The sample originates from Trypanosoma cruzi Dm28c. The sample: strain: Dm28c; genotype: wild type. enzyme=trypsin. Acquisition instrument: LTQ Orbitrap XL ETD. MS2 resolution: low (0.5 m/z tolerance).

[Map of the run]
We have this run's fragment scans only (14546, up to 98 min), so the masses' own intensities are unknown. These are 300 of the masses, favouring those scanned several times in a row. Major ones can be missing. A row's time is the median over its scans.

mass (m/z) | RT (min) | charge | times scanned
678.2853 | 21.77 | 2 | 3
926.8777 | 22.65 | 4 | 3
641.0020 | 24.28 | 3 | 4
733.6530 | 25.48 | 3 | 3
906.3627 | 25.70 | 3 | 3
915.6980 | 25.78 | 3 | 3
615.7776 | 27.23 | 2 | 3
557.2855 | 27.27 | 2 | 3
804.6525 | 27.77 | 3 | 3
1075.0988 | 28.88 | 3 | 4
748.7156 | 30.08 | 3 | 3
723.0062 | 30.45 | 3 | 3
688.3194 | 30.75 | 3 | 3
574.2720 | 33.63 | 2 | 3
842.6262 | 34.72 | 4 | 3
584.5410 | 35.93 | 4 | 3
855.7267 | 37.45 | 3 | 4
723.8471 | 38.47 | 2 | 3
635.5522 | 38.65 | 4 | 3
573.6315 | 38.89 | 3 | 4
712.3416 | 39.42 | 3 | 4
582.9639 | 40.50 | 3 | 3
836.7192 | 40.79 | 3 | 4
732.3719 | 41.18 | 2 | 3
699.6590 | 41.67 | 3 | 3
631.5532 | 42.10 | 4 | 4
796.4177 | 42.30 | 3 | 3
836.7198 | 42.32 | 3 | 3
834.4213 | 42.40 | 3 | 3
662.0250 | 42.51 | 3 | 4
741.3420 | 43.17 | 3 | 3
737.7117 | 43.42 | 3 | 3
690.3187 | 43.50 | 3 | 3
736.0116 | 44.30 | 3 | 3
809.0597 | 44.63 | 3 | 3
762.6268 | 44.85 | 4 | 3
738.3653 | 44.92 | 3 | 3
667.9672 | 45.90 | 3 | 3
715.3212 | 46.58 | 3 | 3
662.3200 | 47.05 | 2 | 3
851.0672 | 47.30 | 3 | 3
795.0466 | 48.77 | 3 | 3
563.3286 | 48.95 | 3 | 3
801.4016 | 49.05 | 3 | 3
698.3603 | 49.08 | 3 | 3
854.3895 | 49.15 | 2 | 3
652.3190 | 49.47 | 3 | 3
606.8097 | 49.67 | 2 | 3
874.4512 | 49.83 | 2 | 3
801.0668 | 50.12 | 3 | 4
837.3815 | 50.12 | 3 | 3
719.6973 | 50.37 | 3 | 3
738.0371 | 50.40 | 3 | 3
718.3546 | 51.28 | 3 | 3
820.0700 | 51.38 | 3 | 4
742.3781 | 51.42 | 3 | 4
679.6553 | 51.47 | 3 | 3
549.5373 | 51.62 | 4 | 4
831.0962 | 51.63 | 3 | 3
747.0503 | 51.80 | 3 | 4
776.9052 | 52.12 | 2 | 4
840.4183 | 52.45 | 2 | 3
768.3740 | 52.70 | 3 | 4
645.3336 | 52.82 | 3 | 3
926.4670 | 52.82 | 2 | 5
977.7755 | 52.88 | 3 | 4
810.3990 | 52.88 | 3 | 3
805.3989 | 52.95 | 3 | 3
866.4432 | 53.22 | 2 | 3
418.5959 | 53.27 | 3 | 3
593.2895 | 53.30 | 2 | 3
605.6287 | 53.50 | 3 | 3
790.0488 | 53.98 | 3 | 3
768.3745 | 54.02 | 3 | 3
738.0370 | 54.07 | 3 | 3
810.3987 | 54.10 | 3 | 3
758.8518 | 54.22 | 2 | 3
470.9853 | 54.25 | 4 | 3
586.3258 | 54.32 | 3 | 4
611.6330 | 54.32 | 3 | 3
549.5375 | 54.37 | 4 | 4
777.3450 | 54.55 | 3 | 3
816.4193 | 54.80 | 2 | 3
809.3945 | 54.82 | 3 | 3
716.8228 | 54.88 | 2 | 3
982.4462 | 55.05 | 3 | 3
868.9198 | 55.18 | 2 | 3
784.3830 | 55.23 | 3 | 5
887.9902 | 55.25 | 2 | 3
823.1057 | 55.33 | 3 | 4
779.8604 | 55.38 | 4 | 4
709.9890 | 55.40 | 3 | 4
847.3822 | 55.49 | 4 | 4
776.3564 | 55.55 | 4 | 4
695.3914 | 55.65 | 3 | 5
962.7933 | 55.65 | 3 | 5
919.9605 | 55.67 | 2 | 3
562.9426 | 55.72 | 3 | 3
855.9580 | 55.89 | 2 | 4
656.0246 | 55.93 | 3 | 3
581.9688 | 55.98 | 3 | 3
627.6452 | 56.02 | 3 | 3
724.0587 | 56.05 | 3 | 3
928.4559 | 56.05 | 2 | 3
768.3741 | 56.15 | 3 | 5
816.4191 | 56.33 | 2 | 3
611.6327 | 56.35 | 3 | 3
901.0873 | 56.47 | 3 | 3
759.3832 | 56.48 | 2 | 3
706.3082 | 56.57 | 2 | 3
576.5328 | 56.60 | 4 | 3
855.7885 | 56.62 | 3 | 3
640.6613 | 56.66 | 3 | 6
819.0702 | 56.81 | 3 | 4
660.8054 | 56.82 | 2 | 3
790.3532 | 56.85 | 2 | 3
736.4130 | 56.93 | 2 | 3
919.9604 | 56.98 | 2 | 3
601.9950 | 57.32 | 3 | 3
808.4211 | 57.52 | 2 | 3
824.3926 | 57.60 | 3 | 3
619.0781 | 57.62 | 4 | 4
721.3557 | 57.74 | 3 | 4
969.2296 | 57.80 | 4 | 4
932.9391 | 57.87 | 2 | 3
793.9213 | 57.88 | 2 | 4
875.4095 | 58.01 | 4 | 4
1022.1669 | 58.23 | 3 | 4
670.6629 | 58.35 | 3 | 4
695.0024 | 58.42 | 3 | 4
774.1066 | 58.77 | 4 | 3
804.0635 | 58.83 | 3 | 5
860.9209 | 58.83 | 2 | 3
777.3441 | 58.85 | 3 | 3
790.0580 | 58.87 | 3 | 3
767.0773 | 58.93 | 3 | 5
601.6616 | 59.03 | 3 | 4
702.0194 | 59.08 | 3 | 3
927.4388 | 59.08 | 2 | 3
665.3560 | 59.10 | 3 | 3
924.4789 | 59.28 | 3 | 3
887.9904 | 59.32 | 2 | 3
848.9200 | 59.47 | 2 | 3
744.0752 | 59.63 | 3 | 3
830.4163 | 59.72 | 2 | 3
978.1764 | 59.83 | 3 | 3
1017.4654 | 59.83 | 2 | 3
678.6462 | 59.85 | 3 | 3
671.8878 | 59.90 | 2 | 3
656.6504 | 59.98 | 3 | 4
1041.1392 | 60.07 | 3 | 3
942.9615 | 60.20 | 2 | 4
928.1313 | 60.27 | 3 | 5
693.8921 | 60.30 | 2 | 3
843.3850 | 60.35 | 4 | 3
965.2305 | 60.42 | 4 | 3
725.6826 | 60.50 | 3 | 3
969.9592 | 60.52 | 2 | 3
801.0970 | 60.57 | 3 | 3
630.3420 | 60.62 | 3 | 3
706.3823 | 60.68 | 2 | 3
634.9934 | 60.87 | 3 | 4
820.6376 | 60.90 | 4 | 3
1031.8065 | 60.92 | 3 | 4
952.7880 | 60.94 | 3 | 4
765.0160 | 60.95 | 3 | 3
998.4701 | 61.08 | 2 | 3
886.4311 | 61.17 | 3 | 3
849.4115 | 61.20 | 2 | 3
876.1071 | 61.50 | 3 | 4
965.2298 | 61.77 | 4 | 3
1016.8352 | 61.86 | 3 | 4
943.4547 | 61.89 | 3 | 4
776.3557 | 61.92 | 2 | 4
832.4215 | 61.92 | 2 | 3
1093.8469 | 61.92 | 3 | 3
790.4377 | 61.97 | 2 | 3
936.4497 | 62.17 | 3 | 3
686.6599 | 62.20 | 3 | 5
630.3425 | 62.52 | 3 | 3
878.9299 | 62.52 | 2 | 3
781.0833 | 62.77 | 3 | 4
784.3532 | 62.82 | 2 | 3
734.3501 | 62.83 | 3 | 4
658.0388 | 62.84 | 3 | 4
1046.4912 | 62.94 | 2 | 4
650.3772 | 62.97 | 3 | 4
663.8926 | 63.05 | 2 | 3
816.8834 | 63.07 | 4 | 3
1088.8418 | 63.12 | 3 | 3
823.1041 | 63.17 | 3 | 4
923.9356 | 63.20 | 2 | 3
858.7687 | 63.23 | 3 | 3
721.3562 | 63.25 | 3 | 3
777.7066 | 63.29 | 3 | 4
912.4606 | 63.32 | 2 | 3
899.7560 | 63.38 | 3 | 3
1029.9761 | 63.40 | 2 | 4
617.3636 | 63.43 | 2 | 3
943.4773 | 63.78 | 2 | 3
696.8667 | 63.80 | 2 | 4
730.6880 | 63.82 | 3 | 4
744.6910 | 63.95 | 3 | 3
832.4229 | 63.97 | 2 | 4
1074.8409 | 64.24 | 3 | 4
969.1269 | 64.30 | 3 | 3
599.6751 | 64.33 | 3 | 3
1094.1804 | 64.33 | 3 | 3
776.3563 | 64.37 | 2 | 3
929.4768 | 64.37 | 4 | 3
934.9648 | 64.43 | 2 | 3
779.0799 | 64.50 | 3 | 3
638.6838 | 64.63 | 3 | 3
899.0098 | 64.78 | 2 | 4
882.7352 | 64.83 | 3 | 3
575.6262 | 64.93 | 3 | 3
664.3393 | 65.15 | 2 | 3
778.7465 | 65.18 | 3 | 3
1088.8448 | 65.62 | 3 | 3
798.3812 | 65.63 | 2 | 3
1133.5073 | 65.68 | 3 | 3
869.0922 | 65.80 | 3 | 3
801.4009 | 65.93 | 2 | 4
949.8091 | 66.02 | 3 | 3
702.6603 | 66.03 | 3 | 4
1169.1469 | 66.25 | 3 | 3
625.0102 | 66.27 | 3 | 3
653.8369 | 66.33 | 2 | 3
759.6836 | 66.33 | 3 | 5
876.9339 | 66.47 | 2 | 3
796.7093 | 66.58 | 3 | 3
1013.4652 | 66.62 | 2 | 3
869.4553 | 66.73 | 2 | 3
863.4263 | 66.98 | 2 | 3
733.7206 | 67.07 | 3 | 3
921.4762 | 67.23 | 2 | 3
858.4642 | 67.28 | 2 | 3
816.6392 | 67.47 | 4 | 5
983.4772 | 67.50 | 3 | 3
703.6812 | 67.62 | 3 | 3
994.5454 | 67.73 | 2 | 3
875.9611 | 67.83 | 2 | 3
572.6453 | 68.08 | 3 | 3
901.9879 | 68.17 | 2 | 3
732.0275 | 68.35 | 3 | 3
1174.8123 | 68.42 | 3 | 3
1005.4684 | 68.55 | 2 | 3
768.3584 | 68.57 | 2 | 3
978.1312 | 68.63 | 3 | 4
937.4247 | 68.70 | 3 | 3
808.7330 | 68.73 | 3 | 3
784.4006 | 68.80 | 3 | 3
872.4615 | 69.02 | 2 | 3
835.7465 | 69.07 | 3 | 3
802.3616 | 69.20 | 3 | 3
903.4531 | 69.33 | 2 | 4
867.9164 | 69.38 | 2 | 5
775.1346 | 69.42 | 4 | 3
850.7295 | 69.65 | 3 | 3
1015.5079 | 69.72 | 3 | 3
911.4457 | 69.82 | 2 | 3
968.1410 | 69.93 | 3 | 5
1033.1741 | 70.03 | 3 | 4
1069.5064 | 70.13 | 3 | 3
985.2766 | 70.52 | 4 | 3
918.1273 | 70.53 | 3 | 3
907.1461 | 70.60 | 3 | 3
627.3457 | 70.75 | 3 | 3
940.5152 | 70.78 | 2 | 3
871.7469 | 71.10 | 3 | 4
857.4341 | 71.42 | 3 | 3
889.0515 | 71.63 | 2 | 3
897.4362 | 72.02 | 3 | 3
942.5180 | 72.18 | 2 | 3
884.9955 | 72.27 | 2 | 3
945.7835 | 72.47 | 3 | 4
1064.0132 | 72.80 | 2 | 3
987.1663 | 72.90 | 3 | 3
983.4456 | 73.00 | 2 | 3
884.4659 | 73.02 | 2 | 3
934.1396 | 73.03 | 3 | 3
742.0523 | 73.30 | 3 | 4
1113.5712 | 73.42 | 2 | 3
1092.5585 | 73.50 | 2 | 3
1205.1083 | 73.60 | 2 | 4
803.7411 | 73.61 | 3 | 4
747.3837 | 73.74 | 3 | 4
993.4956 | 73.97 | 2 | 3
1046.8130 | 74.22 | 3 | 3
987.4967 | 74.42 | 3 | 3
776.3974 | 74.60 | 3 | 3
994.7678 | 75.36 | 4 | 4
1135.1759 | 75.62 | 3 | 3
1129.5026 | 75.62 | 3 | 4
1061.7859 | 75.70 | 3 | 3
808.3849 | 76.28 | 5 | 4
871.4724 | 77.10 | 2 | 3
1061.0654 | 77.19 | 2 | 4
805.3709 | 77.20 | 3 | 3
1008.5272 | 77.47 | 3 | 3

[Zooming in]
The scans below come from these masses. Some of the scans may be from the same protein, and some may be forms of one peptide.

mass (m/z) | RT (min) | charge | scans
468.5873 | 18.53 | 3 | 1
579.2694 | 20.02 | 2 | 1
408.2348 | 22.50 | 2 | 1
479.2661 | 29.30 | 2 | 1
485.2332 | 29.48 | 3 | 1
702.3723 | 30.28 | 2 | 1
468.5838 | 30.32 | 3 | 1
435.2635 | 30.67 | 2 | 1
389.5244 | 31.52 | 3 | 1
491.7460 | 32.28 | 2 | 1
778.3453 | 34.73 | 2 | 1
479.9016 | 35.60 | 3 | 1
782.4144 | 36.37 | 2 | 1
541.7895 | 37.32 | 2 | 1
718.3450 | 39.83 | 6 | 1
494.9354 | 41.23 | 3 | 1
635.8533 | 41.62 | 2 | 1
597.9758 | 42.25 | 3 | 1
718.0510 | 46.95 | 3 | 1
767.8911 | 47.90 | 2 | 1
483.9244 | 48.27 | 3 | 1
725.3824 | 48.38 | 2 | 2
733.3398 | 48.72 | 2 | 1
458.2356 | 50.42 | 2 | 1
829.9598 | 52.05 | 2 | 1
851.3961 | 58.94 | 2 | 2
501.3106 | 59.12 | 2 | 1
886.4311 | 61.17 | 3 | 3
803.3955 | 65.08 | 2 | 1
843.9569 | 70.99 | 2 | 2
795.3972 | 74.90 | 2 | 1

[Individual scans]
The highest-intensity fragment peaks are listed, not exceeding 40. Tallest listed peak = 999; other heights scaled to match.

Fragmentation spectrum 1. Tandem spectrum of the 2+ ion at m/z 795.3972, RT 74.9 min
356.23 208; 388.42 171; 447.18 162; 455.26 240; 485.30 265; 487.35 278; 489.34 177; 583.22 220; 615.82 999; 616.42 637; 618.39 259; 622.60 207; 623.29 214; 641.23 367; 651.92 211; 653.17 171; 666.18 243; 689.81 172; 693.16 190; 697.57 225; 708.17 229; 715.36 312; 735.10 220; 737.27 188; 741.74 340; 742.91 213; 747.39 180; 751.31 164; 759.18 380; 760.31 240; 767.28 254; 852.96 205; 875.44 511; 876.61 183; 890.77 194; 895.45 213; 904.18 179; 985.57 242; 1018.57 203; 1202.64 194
Interpretation: (-17.03)-QFTPEEVSAMVLQK (confidence 99%)
Source protein: Glucose-regulated protein 78 (TCDM_08367, V5BCB8)
Peaks accounted for: y3 at 388.42 | y4 at 487.35 | y5 at 618.39 | y8 at 875.44 | y11++ at 615.82 | b6 at 715.36 | b11 at 1202.64 | y8 isotope at 876.61

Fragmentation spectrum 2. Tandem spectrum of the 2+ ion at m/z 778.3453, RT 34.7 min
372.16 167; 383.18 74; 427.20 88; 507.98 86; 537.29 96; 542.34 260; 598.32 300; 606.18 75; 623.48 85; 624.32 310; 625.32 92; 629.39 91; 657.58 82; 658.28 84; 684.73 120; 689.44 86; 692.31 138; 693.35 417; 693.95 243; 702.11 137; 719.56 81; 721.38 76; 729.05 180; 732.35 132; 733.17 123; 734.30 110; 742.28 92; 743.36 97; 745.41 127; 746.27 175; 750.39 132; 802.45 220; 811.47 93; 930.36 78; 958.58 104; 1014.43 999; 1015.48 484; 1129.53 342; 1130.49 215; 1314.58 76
Interpretation: VAAGQDPDGFYQC(+57.02)K (confidence 99%)
Source protein: Acyl-CoA dehydrogenase (TCDM_06407, V5DCV2)
Peaks accounted for: y4 at 598.32 | y5 at 745.41 | y6 at 802.45 | y8 at 1014.43 | y8++ at 507.98 | y9 at 1129.53 | y10++ at 629.39 | y11 at 1314.58 | y12++ at 693.35 | y13++ at 729.05 | b5 at 427.20 | b6 at 542.34 | b9 at 811.47 | b10 at 958.58 | a10 at 930.36 | y8 isotope at 1015.48 | y9 isotope at 1130.49

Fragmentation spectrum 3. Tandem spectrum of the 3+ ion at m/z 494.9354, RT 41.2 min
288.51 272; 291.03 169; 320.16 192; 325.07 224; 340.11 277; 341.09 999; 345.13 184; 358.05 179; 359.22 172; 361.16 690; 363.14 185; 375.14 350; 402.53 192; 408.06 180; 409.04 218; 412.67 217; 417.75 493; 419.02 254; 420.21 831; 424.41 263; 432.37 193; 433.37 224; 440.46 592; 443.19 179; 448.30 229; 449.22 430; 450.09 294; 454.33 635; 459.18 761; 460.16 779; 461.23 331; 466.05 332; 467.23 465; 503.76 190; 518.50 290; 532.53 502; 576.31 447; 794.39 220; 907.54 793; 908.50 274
Interpretation: SDIHEIVLVGGSTR (confidence 90%)
Source protein: Glucose-regulated protein 78 (TCDM_08367, V5BCB8)
Peaks accounted for: y3 at 363.14 | y4 at 420.21 | y6 at 576.31 | y13+++ at 466.05 | b7 at 794.39 | b8 at 907.54 | b8++ at 454.33 | b9++ at 503.76 | b10++ at 532.53 | y7++ or y3-H2O at 345.13 | b8 isotope at 908.50

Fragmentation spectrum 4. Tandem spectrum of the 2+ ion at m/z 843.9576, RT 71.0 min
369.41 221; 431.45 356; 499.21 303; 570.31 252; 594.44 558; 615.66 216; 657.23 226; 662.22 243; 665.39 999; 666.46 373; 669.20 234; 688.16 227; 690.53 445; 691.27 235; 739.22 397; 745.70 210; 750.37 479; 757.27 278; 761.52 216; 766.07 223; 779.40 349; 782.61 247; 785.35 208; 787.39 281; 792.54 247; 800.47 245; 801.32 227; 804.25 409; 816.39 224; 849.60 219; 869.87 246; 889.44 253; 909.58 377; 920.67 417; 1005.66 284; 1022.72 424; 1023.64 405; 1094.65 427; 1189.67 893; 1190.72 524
Interpretation: (+27.99)-IINEPTAAAIAYGLNK (confidence 55%)
Source protein: Glucose-regulated protein 78 (TCDM_08367, V5BCB8), if the peptide is right
Peaks accounted for: y4 at 431.45 | y5 at 594.44 | y6 at 665.39 | y8 at 849.60 | y9 at 920.67 | y12 at 1189.67 | b3 at 369.41 | b9 at 909.58 | b10 at 1022.72 | y7-NH3 at 761.52 | b7-NH3 at 750.37 | b10-NH3 at 1005.66 | y6 isotope at 666.46 | y12 isotope at 1190.72

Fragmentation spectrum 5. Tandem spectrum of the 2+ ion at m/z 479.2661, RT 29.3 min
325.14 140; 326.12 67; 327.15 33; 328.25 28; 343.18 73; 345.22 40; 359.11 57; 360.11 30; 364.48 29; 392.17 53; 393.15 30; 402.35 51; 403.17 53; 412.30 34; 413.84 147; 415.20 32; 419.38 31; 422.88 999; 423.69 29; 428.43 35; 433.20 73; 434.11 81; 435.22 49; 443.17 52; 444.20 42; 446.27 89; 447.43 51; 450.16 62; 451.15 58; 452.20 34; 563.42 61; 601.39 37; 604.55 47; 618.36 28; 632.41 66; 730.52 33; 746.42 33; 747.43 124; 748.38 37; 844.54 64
Interpretation: LPDSVPTTK (confidence 98%)
Source protein: Acyl-CoA dehydrogenase (TCDM_06407, V5DCV2)
Peaks accounted for: y4 at 446.27 | y6 at 632.41 | y7 at 747.43 | y8 at 844.54 | y8++ at 422.88 | y8-H2O++ at 413.84 | y7 isotope at 748.38

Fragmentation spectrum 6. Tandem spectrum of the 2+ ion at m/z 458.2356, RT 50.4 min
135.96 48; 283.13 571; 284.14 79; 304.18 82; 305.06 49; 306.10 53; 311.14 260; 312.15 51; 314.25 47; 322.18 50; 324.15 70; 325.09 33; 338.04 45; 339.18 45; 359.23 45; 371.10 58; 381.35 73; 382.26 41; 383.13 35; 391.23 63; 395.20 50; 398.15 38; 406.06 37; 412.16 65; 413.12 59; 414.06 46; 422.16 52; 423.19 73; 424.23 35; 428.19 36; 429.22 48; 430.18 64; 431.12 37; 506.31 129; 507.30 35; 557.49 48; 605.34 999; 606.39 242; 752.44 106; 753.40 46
Interpretation: YFVDMLK (confidence 98%)
Source protein: Glucose-regulated protein 78 (TCDM_08367, V5BCB8)
Peaks accounted for: y3 at 391.23 | y4 at 506.31 | y5 at 605.34 | y6 at 752.44 | b2 at 311.14 | a2 at 283.13 | y5 isotope at 606.39 | y6 isotope at 753.40

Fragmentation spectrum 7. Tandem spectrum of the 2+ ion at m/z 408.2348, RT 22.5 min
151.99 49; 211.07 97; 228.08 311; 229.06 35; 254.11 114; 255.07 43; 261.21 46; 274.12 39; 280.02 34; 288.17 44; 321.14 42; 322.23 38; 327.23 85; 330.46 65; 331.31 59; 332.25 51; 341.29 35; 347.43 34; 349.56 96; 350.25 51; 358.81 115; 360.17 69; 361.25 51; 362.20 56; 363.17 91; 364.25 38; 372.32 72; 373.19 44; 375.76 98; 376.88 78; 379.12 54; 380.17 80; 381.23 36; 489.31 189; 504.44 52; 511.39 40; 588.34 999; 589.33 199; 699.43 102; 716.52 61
Interpretation: VQVEVGGK (confidence 99%)
Source protein: Glucose-regulated protein 78 (TCDM_08367, V5BCB8)
Peaks accounted for: y3 at 261.21 | y4 at 360.17 | y5 at 489.31 | y6 at 588.34 | y7 at 716.52 | y7++ at 358.81 | b2 at 228.08 | b3 at 327.23 | y7-NH3 at 699.43 | b2-NH3 at 211.07 | y6 isotope at 589.33

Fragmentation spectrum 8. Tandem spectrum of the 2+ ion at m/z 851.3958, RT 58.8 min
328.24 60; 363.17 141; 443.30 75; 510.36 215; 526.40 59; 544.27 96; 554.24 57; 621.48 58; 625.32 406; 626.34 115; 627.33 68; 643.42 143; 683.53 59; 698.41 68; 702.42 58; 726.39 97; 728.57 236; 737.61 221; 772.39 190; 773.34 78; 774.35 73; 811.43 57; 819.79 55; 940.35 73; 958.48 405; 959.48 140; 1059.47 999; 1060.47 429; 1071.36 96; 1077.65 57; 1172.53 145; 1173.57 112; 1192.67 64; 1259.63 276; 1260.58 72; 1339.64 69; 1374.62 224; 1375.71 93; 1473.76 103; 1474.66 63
Interpretation: VEVDSLTEGFDFSEK (confidence 99%)
Source protein: Glucose-regulated protein 78 (TCDM_08367, V5BCB8)
Peaks accounted for: y3 at 363.17 | y4 at 510.36 | y5 at 625.32 | y6 at 772.39 | y8 at 958.48 | y9 at 1059.47 | y10 at 1172.53 | y11 at 1259.63 | y12 at 1374.62 | y13 at 1473.76 | y13++ at 737.61 | b3 at 328.24 | b4 at 443.30 | b6 at 643.42 | b10 at 1077.65 | b11 at 1192.67 | b12 at 1339.64 | y7-H2O at 811.43 | y8-H2O at 940.35 | y11-H2O++ at 621.48 | y13-H2O++ at 728.57 | b7-H2O at 726.39 | y5 isotope at 626.34 | y6 isotope at 773.34 | y8 isotope at 959.48 | y9 isotope at 1060.47 | y10 isotope at 1173.57 | y11 isotope at 1260.58 | y12 isotope at 1375.71 | y13 isotope at 1474.66

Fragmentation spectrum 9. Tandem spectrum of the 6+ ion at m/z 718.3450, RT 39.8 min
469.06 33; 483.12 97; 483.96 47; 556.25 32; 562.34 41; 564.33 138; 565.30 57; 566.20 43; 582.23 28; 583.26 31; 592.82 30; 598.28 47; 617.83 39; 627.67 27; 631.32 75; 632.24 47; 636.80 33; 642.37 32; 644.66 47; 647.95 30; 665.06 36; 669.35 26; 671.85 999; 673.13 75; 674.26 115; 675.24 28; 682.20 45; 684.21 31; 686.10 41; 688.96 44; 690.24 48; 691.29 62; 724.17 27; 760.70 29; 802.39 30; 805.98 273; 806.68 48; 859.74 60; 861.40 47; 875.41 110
Interpretation: none found

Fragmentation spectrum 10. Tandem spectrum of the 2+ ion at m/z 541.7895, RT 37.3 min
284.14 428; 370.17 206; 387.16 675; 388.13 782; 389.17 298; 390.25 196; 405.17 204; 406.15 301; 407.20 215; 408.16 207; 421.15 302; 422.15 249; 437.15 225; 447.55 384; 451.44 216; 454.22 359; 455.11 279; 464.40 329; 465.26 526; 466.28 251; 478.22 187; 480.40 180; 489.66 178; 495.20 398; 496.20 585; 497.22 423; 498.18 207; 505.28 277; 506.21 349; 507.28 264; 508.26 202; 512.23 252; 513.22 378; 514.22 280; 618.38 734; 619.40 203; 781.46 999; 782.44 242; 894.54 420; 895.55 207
Interpretation: STLYVTVDGK (confidence 90%)
Source protein: Nucleoplasmin-like domain-containing protein (C4B63_78g25, A0A2V2UVY3)
Peaks accounted for: y6 at 618.38 | y7 at 781.46 | y8 at 894.54 | b4 at 465.26 | b3-H2O at 284.14 | a4 at 437.15 | y6 isotope at 619.40 | y7 isotope at 782.44 | y8 isotope at 895.55

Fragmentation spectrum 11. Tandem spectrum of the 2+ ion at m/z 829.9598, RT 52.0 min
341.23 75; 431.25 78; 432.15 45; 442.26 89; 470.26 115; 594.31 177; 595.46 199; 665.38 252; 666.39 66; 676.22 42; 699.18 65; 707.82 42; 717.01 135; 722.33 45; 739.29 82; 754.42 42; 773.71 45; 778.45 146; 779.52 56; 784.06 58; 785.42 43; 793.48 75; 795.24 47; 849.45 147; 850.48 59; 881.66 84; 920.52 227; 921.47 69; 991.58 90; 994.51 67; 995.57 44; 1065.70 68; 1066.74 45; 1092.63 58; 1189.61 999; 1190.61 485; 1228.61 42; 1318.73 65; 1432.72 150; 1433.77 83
Interpretation: IINEPTAAAIAYGLNK (confidence 99%)
Source protein: Glucose-regulated protein 78 (TCDM_08367, V5BCB8)
Peaks accounted for: y4 at 431.25 | y5 at 594.31 | y6 at 665.38 | y7 at 778.45 | y8 at 849.45 | y9 at 920.52 | y10 at 991.58 | y11 at 1092.63 | y12 at 1189.61 | y12++ at 595.46 | y13 at 1318.73 | y14 at 1432.72 | y14++ at 717.01 | y15++ at 773.71 | b3 at 341.23 | b4 at 470.26 | b7 at 739.29 | b9 at 881.66 | b10 at 994.51 | b11 at 1065.70 | b12 at 1228.61 | y14-H2O++ at 707.82 | b7-NH3 at 722.33 | b8-NH3 at 793.48 | a4 at 442.26 | y6 isotope at 666.39 | y7 isotope at 779.52 | y8 isotope at 850.48 | y9 isotope at 921.47 | b10 isotope at 995.57 | b11 isotope at 1066.74 | y12 isotope at 1190.61 | y14 isotope at 1433.77

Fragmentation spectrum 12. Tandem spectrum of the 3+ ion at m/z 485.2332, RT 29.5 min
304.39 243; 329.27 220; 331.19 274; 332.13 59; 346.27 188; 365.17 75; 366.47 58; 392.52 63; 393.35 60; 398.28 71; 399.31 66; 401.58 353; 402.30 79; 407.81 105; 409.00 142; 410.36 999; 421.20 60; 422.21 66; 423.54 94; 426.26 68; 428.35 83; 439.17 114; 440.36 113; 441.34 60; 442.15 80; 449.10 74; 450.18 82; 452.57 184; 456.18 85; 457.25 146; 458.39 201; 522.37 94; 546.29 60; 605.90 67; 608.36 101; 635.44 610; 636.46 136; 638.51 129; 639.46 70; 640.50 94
Interpretation: GDVHIIPNDM(+15.99)GNR (confidence 99%)
Source protein: Glucose-regulated protein 78 (TCDM_08367, V5BCB8)
Peaks accounted for: y3 at 346.27 | y5 at 608.36 | y7++ at 410.36 | b5 at 522.37 | b6 at 635.44 | b12++ at 640.50 | y3-NH3 at 329.27 | b6 isotope at 636.46

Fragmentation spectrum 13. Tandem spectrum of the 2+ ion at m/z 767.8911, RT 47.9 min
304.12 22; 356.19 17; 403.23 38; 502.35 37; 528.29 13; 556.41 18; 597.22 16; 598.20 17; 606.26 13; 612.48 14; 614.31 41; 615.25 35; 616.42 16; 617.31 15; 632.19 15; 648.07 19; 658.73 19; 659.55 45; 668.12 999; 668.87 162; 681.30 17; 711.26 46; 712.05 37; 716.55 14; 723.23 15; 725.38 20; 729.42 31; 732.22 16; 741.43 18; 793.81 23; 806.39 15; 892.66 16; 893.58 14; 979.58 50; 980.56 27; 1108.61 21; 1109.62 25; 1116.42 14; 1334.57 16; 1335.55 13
Interpretation: ISPEESYNLVVER (confidence 99%)
Source protein: Delta(24(24(1)))-sterol reductase (C4B63_84g25, A0A2V2UU05)
Peaks accounted for: y2 at 304.12 | y3 at 403.23 | y4 at 502.35 | y6 at 729.42 | y8 at 979.58 | y9 at 1108.61 | y11++ at 668.12 | b7 at 806.39 | y8 isotope at 980.56

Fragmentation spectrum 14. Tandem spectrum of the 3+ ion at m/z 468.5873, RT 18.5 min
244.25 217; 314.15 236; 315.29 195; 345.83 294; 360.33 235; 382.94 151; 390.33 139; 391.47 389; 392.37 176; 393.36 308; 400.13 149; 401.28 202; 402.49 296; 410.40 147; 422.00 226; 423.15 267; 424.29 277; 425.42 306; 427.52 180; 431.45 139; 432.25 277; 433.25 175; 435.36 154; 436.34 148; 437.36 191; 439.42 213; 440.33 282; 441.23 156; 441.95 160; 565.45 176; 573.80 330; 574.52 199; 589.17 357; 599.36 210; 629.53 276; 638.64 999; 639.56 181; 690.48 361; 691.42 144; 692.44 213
Interpretation: KEEITITNDKGR (confidence 99%)
Source protein: Glucose-regulated protein 78 (TCDM_08367, V5BCB8)
Peaks accounted for: y3 at 360.33 | y5 at 589.17 | y6 at 690.48 | y6++ at 345.83 | y7++ at 402.49 | y10++ at 573.80 | y11++ at 638.64 | y6 isotope at 691.42

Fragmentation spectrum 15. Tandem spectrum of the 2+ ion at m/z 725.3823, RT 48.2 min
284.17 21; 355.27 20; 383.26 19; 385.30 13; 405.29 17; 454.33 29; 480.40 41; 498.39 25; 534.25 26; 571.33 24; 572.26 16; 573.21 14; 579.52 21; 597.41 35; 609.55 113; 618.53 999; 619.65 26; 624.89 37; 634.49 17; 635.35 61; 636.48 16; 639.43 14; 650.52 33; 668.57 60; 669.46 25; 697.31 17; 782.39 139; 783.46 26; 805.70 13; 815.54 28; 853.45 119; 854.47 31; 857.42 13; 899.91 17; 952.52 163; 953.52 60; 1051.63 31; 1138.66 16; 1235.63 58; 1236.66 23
Interpretation: ITPSVVAFTETER (confidence 99%)
Source protein: Glucose-regulated protein 78 (TCDM_08367, V5BCB8)
Peaks accounted for: y3 at 405.29 | y4 at 534.25 | y5 at 635.35 | y6 at 782.39 | y7 at 853.45 | y8 at 952.52 | y9 at 1051.63 | y11 at 1235.63 | y11++ at 618.53 | b5 at 498.39 | b6 at 597.41 | b7 at 668.57 | b8 at 815.54 | y11-H2O++ at 609.55 | b5-H2O at 480.40 | b6-H2O at 579.52 | b7-H2O at 650.52 | a3 at 284.17 | y5 isotope at 636.48 | b7 isotope at 669.46 | y6 isotope at 783.46 | y7 isotope at 854.47 | y8 isotope at 953.52 | y11 isotope at 1236.66

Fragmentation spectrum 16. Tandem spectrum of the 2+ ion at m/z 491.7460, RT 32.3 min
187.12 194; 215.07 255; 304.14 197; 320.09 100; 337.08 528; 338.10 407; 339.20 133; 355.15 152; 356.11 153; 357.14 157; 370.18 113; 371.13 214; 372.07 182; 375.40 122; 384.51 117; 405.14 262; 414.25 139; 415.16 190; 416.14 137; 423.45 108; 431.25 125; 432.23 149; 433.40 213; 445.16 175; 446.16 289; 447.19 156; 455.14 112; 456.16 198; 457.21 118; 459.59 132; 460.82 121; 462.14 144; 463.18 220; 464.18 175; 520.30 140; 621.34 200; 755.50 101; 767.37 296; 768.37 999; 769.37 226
Interpretation: ITFTTDER (confidence 95%)
Source protein: Short chain 3-hydroxyacyl-CoA dehydrogenase (TCDM_04758, V5BPS0)
Peaks accounted for: y2 at 304.14 | y4 at 520.30 | y5 at 621.34 | y6 at 768.37 | b2 at 215.07 | b4 at 463.18 | b4-H2O at 445.16 | a2 at 187.12 | y6 isotope at 769.37

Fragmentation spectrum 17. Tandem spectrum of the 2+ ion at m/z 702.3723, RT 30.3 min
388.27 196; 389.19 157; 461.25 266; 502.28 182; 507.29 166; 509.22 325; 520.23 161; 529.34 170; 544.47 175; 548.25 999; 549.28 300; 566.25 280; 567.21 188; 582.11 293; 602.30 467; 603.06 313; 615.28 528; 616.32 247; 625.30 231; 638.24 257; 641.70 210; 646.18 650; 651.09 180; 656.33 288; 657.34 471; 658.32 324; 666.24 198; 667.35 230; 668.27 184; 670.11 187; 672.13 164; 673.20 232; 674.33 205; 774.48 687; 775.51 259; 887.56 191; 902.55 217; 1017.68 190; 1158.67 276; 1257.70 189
Interpretation: LSADDKSAVEAAVK (confidence 99%)
Source protein: Glucose-regulated protein 78 (TCDM_08367, V5BCB8)
Peaks accounted for: y4 at 388.27 | y8 at 774.48 | y9 at 902.55 | y10 at 1017.68 | y13++ at 646.18 | b5 at 502.28 | b9 at 887.56 | b11++ at 544.47 | b12 at 1158.67 | b13 at 1257.70 | y10++ or b10++ at 509.22 | y12++ or a6 at 602.30 | y8 isotope at 775.51

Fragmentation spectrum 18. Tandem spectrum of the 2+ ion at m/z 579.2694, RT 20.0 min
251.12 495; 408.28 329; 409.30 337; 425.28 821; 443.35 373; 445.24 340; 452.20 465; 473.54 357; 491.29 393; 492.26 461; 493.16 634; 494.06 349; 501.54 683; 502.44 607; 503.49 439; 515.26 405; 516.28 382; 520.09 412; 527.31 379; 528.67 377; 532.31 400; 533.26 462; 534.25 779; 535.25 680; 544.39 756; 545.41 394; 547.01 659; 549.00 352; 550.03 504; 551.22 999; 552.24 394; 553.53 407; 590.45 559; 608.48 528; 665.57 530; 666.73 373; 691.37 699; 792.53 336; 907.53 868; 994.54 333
Interpretation: YSDTTVQTDK (confidence 99%)
Source protein: Glucose-regulated protein 78 (TCDM_08367, V5BCB8)
Peaks accounted for: y4 at 491.29 | y5 at 590.45 | y6 at 691.37 | y7 at 792.53 | y8 at 907.53 | y9 at 994.54 | b2 at 251.12

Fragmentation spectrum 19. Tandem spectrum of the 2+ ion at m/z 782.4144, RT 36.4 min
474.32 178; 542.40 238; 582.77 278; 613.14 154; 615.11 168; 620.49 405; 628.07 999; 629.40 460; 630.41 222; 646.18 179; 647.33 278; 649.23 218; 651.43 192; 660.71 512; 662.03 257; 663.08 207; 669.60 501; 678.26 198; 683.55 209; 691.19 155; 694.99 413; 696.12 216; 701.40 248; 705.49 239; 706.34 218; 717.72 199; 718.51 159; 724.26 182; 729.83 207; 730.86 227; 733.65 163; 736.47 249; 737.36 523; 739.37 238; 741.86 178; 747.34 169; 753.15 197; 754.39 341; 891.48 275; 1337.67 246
Interpretation: LISGTSNSALSESVAK (confidence 90%)
Source protein: ribose-phosphate diphosphokinase (C4B63_2g380, A0A2V2W235)
Peaks accounted for: y6 at 620.49 | y7 at 733.65 | y9 at 891.48 | y14 at 1337.67 | y14++ at 669.60

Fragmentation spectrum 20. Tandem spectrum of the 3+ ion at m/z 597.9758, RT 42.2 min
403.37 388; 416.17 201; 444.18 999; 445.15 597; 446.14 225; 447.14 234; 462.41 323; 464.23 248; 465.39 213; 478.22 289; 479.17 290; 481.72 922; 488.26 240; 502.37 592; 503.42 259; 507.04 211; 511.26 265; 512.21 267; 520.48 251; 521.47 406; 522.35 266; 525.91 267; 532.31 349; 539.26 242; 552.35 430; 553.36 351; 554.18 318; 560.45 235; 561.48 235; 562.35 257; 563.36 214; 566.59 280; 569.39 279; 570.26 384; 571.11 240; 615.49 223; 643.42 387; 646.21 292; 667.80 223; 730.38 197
Relative to scan 13, the neutral mass is about 257.14 Da heavier. The peaks in common include that scan's y3, y4 and y11++.
Interpretation: EKISPEESYNLVVER (confidence 90%)
Source protein: Delta(24(24(1)))-sterol reductase (C4B63_84g25, A0A2V2UU05)
Peaks accounted for: y3 at 403.37 | y4 at 502.37 | y5 at 615.49 | y11++ at 667.80 | b9++ at 532.31 | y4 isotope at 503.42

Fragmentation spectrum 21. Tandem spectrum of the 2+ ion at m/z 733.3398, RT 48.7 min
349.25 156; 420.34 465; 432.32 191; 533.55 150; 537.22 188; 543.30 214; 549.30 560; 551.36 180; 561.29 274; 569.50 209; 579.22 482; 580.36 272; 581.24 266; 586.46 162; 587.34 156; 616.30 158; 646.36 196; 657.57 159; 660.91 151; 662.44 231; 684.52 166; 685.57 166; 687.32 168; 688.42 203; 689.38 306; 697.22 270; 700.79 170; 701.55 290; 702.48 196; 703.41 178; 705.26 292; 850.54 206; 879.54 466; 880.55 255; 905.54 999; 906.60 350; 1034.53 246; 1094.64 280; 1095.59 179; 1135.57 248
Interpretation: GC(+57.02)LTEWGLEASSR (confidence 99%)
Source protein: Acyl-CoA dehydrogenase (TCDM_06407, V5DCV2)
Peaks accounted for: y3 at 349.25 | y4 at 420.34 | y5 at 549.30 | y6 at 662.44 | y8 at 905.54 | y9 at 1034.53 | y10 at 1135.57 | b4 at 432.32 | b5 at 561.29 | b5-H2O at 543.30 | y8 isotope at 906.60

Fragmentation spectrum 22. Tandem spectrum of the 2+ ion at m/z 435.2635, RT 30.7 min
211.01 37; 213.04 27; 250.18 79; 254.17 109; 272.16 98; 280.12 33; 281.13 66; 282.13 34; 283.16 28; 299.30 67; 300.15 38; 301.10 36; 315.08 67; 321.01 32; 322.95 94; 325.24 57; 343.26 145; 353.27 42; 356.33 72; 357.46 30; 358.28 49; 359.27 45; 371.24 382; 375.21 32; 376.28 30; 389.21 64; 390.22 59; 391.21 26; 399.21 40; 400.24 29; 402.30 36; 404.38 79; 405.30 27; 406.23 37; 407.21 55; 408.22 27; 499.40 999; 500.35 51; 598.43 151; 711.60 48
Interpretation: GTLVPVQR (confidence 99%)
Source protein: Glucose-regulated protein 78 (TCDM_08367, V5BCB8)
Peaks accounted for: y3 at 402.30 | y4 at 499.40 | y5 at 598.43 | y6 at 711.60 | b3 at 272.16 | b4 at 371.24 | b3-H2O at 254.17 | b4-H2O at 353.27 | a4 at 343.26 | y4 isotope at 500.35

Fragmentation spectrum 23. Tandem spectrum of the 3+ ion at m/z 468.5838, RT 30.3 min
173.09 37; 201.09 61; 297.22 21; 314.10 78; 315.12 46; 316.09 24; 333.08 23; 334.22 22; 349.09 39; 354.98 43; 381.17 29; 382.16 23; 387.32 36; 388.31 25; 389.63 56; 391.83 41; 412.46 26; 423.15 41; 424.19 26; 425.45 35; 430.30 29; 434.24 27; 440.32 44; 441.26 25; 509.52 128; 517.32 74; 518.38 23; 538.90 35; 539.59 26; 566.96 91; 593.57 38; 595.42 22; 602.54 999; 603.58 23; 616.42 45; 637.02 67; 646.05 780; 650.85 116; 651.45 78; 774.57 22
Interpretation: LSADDKSAVEAAVK (confidence 99%)
Source protein: Glucose-regulated protein 78 (TCDM_08367, V5BCB8)
Peaks accounted for: y5 at 517.32 | y6 at 616.42 | y8 at 774.57 | y10++ at 509.52 | y11++ at 566.96 | y12++ at 602.54 | y13++ at 646.05 | b2 at 201.09 | b4 at 387.32 | a2 at 173.09 | y5 isotope at 518.38

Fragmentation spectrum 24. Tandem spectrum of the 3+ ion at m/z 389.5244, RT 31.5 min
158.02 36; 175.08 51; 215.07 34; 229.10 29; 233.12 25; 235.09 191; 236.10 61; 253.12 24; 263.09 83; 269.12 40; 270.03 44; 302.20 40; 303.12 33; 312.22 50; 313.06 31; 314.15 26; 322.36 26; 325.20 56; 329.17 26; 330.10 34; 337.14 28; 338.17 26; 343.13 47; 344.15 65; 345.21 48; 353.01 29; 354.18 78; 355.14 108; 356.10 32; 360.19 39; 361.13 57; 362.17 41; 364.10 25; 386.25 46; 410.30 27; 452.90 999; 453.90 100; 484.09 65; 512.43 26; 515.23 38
Interpretation: DFFGGKEPNR (confidence 98%)
Source protein: Glucose-regulated protein 78 (TCDM_08367, V5BCB8)
Peaks accounted for: y1 at 175.08 | y3 at 386.25 | y4 at 515.23 | y8++ at 452.90 | b2 at 263.09 | b3 at 410.30 | a2 at 235.09

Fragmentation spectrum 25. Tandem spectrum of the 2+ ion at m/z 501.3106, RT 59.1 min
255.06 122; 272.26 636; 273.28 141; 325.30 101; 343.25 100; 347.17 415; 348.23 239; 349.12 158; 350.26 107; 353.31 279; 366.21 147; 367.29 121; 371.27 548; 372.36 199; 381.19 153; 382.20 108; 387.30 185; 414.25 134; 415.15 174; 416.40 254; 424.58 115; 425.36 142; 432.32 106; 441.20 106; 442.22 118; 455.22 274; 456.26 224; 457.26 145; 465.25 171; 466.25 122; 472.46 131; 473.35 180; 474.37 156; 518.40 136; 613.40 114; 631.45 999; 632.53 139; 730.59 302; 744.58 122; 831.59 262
Interpretation: GISLFLVPR (confidence 99%)
Source protein: Acyl-CoA dehydrogenase (TCDM_06407, V5DCV2)
Peaks accounted for: y2 at 272.26 | y5 at 631.45 | y6 at 744.58 | y7 at 831.59 | y7++ at 416.40 | b5 at 518.40 | b7 at 730.59 | b6-H2O at 613.40 | b4-H2O or y3-H2O at 353.31 | y3 or b4 at 371.27 | y5 isotope at 632.53

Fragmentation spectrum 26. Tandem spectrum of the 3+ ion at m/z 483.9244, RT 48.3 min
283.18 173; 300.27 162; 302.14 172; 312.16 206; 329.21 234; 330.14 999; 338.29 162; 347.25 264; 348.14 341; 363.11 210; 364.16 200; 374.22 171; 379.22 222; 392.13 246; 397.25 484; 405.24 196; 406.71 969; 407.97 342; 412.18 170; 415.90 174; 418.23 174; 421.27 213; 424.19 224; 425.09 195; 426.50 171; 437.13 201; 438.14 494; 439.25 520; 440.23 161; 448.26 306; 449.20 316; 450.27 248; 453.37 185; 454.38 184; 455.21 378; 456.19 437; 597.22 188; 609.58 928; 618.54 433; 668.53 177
Same neutral mass as scan 15, at another charge and at about the same time. Shared peaks include that scan's b6, b7, y3 and y11++.
Interpretation: ITPSVVAFTETER (confidence 90%)
Source protein: Glucose-regulated protein 78 (TCDM_08367, V5BCB8)
Peaks accounted for: y3 at 405.24 | y11++ at 618.54 | b3 at 312.16 | b6 at 597.22 | b7 at 668.53

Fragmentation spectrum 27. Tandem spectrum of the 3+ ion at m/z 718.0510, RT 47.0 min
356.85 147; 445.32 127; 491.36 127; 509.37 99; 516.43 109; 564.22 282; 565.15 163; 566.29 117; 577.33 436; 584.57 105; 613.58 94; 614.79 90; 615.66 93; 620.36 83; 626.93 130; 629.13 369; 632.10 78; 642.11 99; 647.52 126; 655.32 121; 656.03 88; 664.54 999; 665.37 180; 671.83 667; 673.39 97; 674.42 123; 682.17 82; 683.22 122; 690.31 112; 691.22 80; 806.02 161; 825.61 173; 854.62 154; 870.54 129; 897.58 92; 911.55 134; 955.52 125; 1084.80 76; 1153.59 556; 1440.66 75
Interpretation: GFERPSPVQEEAIPVALQGK (confidence 99%)
Source protein: Probable eukaryotic initiation factor 4A (C3747_62g152, A0A2V2WSJ0)
Peaks accounted for: y4 at 445.32 | y5 at 516.43 | y7++ at 356.85 | y8 at 825.61 | y11++ at 577.33 | y12++ at 642.11 | b6 at 674.42 | b8 at 870.54 | b10++ at 564.22 | b11++ at 629.13 | b12++ at 664.54 | b13 at 1440.66 | b16++ at 854.62 | b12-H2O++ at 655.32

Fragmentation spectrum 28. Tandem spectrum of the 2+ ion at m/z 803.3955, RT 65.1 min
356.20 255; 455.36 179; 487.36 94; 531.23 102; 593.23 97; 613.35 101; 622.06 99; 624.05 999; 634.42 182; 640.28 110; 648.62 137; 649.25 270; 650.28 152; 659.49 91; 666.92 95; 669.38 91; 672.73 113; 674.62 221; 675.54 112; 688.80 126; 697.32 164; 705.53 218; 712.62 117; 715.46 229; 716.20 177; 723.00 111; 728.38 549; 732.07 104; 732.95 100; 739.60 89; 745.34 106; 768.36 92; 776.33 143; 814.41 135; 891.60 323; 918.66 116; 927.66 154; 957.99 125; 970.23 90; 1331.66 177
Relative to scan 1, the neutral mass is about 16.00 Da heavier. Recurring here: scan 1's b6 and y4. Moved by the same mass, divided by the ion's charge: that scan's y5 to 634.42, y8 to 891.60, y11++ to 624.05.
Interpretation: (-17.03)-QFTPEEVSAM(+15.99)VLQK (confidence 99%)
Source protein: Glucose-regulated protein 78 (TCDM_08367, V5BCB8)
Peaks accounted for: y4 at 487.36 | y5 at 634.42 | y6 at 705.53 | y8 at 891.60 | y11++ at 624.05 | y12++ at 674.62 | b6 at 715.46 | b7 at 814.41 | b12 at 1331.66 | b6-H2O at 697.32

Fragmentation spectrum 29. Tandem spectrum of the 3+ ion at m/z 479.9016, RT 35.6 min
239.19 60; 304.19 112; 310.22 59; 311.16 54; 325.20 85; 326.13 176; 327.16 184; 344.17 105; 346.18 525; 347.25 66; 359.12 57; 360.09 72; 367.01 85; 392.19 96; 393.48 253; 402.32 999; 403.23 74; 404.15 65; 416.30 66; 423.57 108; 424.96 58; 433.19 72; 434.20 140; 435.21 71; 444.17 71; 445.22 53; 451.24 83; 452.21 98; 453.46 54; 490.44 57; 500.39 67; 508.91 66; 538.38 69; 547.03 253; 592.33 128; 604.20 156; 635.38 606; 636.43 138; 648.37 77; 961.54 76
Compared with scan 12, the neutral mass is about 15.99 Da lighter. The peaks in common include that scan's b6 and y3. Shifted by that mass, divided by the ion's charge: scan 12's y5 to 592.33, y7++ to 402.32.
Interpretation: GDVHIIPNDMGNR (confidence 90%)
Source protein: Glucose-regulated protein 78 (TCDM_08367, V5BCB8)
Peaks accounted for: y3 at 346.18 | y4++ at 239.19 | y5 at 592.33 | y7++ at 402.32 | b6 at 635.38 | b7++ at 367.01 | b8++ at 423.57 | b9 at 961.54 | b10++ at 547.03 | y7-H2O++ at 393.48 | b6 isotope at 636.43

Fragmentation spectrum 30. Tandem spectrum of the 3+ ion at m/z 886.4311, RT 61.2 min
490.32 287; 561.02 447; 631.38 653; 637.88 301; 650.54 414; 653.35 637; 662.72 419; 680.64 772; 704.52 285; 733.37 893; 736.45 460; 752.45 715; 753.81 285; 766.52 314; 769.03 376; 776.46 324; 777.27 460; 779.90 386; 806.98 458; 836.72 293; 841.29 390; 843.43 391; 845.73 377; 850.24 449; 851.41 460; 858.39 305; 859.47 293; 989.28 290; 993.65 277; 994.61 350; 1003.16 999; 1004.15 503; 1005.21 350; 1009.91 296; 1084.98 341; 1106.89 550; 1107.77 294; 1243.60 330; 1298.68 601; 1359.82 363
Interpretation: SQVFSTYQDNQPGVLIQVYEGER (confidence 90%)
Source protein: Glucose-regulated protein 78 (TCDM_08367, V5BCB8)
Peaks accounted for: y4 at 490.32 | y5 at 653.35 | y6 at 752.45 | y8 at 993.65 | y12 at 1359.82 | y12++ at 680.64 | b11 at 1298.68 | b14++ at 776.46 | b18++ at 1003.16 | b19++ at 1084.98

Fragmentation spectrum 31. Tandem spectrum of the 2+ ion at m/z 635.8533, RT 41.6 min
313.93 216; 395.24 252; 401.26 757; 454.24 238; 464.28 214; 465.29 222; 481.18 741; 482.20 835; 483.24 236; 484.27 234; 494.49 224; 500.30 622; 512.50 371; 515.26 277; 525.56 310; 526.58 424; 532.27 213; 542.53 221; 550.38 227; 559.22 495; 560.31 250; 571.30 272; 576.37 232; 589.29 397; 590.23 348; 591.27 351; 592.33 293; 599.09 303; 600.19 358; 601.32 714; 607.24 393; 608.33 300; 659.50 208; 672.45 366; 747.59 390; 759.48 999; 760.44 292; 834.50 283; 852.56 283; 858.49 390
Interpretation: EVLAVSATVPER (confidence 99%)
Source protein: Vacuolar import/degradation Vid27 C-terminal domain-containing protein (ECC02_000906, A0A7J6YGZ1)
Peaks accounted for: y3 at 401.26 | y4 at 500.30 | y5 at 601.32 | y6 at 672.45 | y7 at 759.48 | y8 at 858.49 | y9++ at 465.29 | b4-H2O at 395.24 | b9-H2O at 852.56 | y11++ or a6 at 571.30 | y7 isotope at 760.44

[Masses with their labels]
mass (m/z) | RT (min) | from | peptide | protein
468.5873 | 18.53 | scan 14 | KEEITITNDKGR | Glucose-regulated protein 78 (V5BCB8)
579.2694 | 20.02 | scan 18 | YSDTTVQTDK | Glucose-regulated protein 78 (V5BCB8)
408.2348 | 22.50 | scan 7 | VQVEVGGK | Glucose-regulated protein 78 (V5BCB8)
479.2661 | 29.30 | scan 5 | LPDSVPTTK | Acyl-CoA dehydrogenase (V5DCV2)
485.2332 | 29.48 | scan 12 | GDVHIIPNDM(+15.99)GNR | Glucose-regulated protein 78 (V5BCB8)
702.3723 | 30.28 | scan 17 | LSADDKSAVEAAVK | Glucose-regulated protein 78 (V5BCB8)
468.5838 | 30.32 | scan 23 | LSADDKSAVEAAVK | Glucose-regulated protein 78 (V5BCB8)
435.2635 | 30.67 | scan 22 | GTLVPVQR | Glucose-regulated protein 78 (V5BCB8)
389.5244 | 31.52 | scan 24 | DFFGGKEPNR | Glucose-regulated protein 78 (V5BCB8)
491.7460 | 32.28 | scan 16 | ITFTTDER | Short chain 3-hydroxyacyl-CoA dehydrogenase (V5BPS0)
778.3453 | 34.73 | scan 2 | VAAGQDPDGFYQC(+57.02)K | Acyl-CoA dehydrogenase (V5DCV2)
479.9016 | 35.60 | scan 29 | GDVHIIPNDMGNR | Glucose-regulated protein 78 (V5BCB8)
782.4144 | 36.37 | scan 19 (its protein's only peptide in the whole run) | LISGTSNSALSESVAK | ribose-phosphate diphosphokinase (A0A2V2W235) (rests on one peptide)
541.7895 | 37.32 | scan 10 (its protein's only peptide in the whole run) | STLYVTVDGK | Nucleoplasmin-like domain-containing protein (A0A2V2UVY3) (rests on one peptide)
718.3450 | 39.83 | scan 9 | not assigned | -
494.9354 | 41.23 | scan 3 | SDIHEIVLVGGSTR | Glucose-regulated protein 78 (V5BCB8)
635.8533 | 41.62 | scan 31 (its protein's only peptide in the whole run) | EVLAVSATVPER | Vacuolar import/degradation Vid27 C-terminal domain-containing protein (A0A7J6YGZ1) (rests on one peptide)
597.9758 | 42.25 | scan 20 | EKISPEESYNLVVER | Delta(24(24(1)))-sterol reductase (A0A2V2UU05)
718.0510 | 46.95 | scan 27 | GFERPSPVQEEAIPVALQGK | Probable eukaryotic initiation factor 4A (A0A2V2WSJ0)
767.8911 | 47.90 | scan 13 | ISPEESYNLVVER | Delta(24(24(1)))-sterol reductase (A0A2V2UU05)
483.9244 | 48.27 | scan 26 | ITPSVVAFTETER | Glucose-regulated protein 78 (V5BCB8)
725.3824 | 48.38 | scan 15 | ITPSVVAFTETER | Glucose-regulated protein 78 (V5BCB8)
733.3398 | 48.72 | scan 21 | GC(+57.02)LTEWGLEASSR | Acyl-CoA dehydrogenase (V5DCV2)
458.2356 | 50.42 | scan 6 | YFVDMLK | Glucose-regulated protein 78 (V5BCB8)
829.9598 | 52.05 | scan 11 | IINEPTAAAIAYGLNK | Glucose-regulated protein 78 (V5BCB8)
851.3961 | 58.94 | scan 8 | VEVDSLTEGFDFSEK | Glucose-regulated protein 78 (V5BCB8)
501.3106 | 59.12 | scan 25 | GISLFLVPR | Acyl-CoA dehydrogenase (V5DCV2)
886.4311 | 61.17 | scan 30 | SQVFSTYQDNQPGVLIQVYEGER | Glucose-regulated protein 78 (V5BCB8)
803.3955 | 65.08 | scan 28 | (-17.03)-QFTPEEVSAM(+15.99)VLQK | Glucose-regulated protein 78 (V5BCB8)
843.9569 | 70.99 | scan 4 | (+27.99)-IINEPTAAAIAYGLNK (uncertain) | Glucose-regulated protein 78 (V5BCB8), if the peptide is right
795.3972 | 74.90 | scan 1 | (-17.03)-QFTPEEVSAMVLQK | Glucose-regulated protein 78 (V5BCB8)

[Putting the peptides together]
- Scans 1, 3, 6, 7, 8, 11, 12, 14, 15, 17, 18, 22, 23, 24, 26, 28, 29 and 30: 14 peptides of Glucose-regulated protein 78 (TCDM_08367, V5BCB8). These scans cover residues 47-72, 101-110, 127-134, 137-150, 196-211, 262-268, 304-318, 334-341, 351-364, 374-383, 446-468, 519-530 and 584-597 of its 651 residues. Scan 4 may belong here too.
- Scans 2, 5, 21 and 25: 4 peptides of Acyl-CoA dehydrogenase (TCDM_06407, V5DCV2). These scans cover residues 241-258, 423-435 and 572-585 of its 624 residues.
- Scans 13 and 20: 2 peptides of Delta(24(24(1)))-sterol reductase (C4B63_84g25, A0A2V2UU05). These scans cover residues 26-40 of its 488 residues.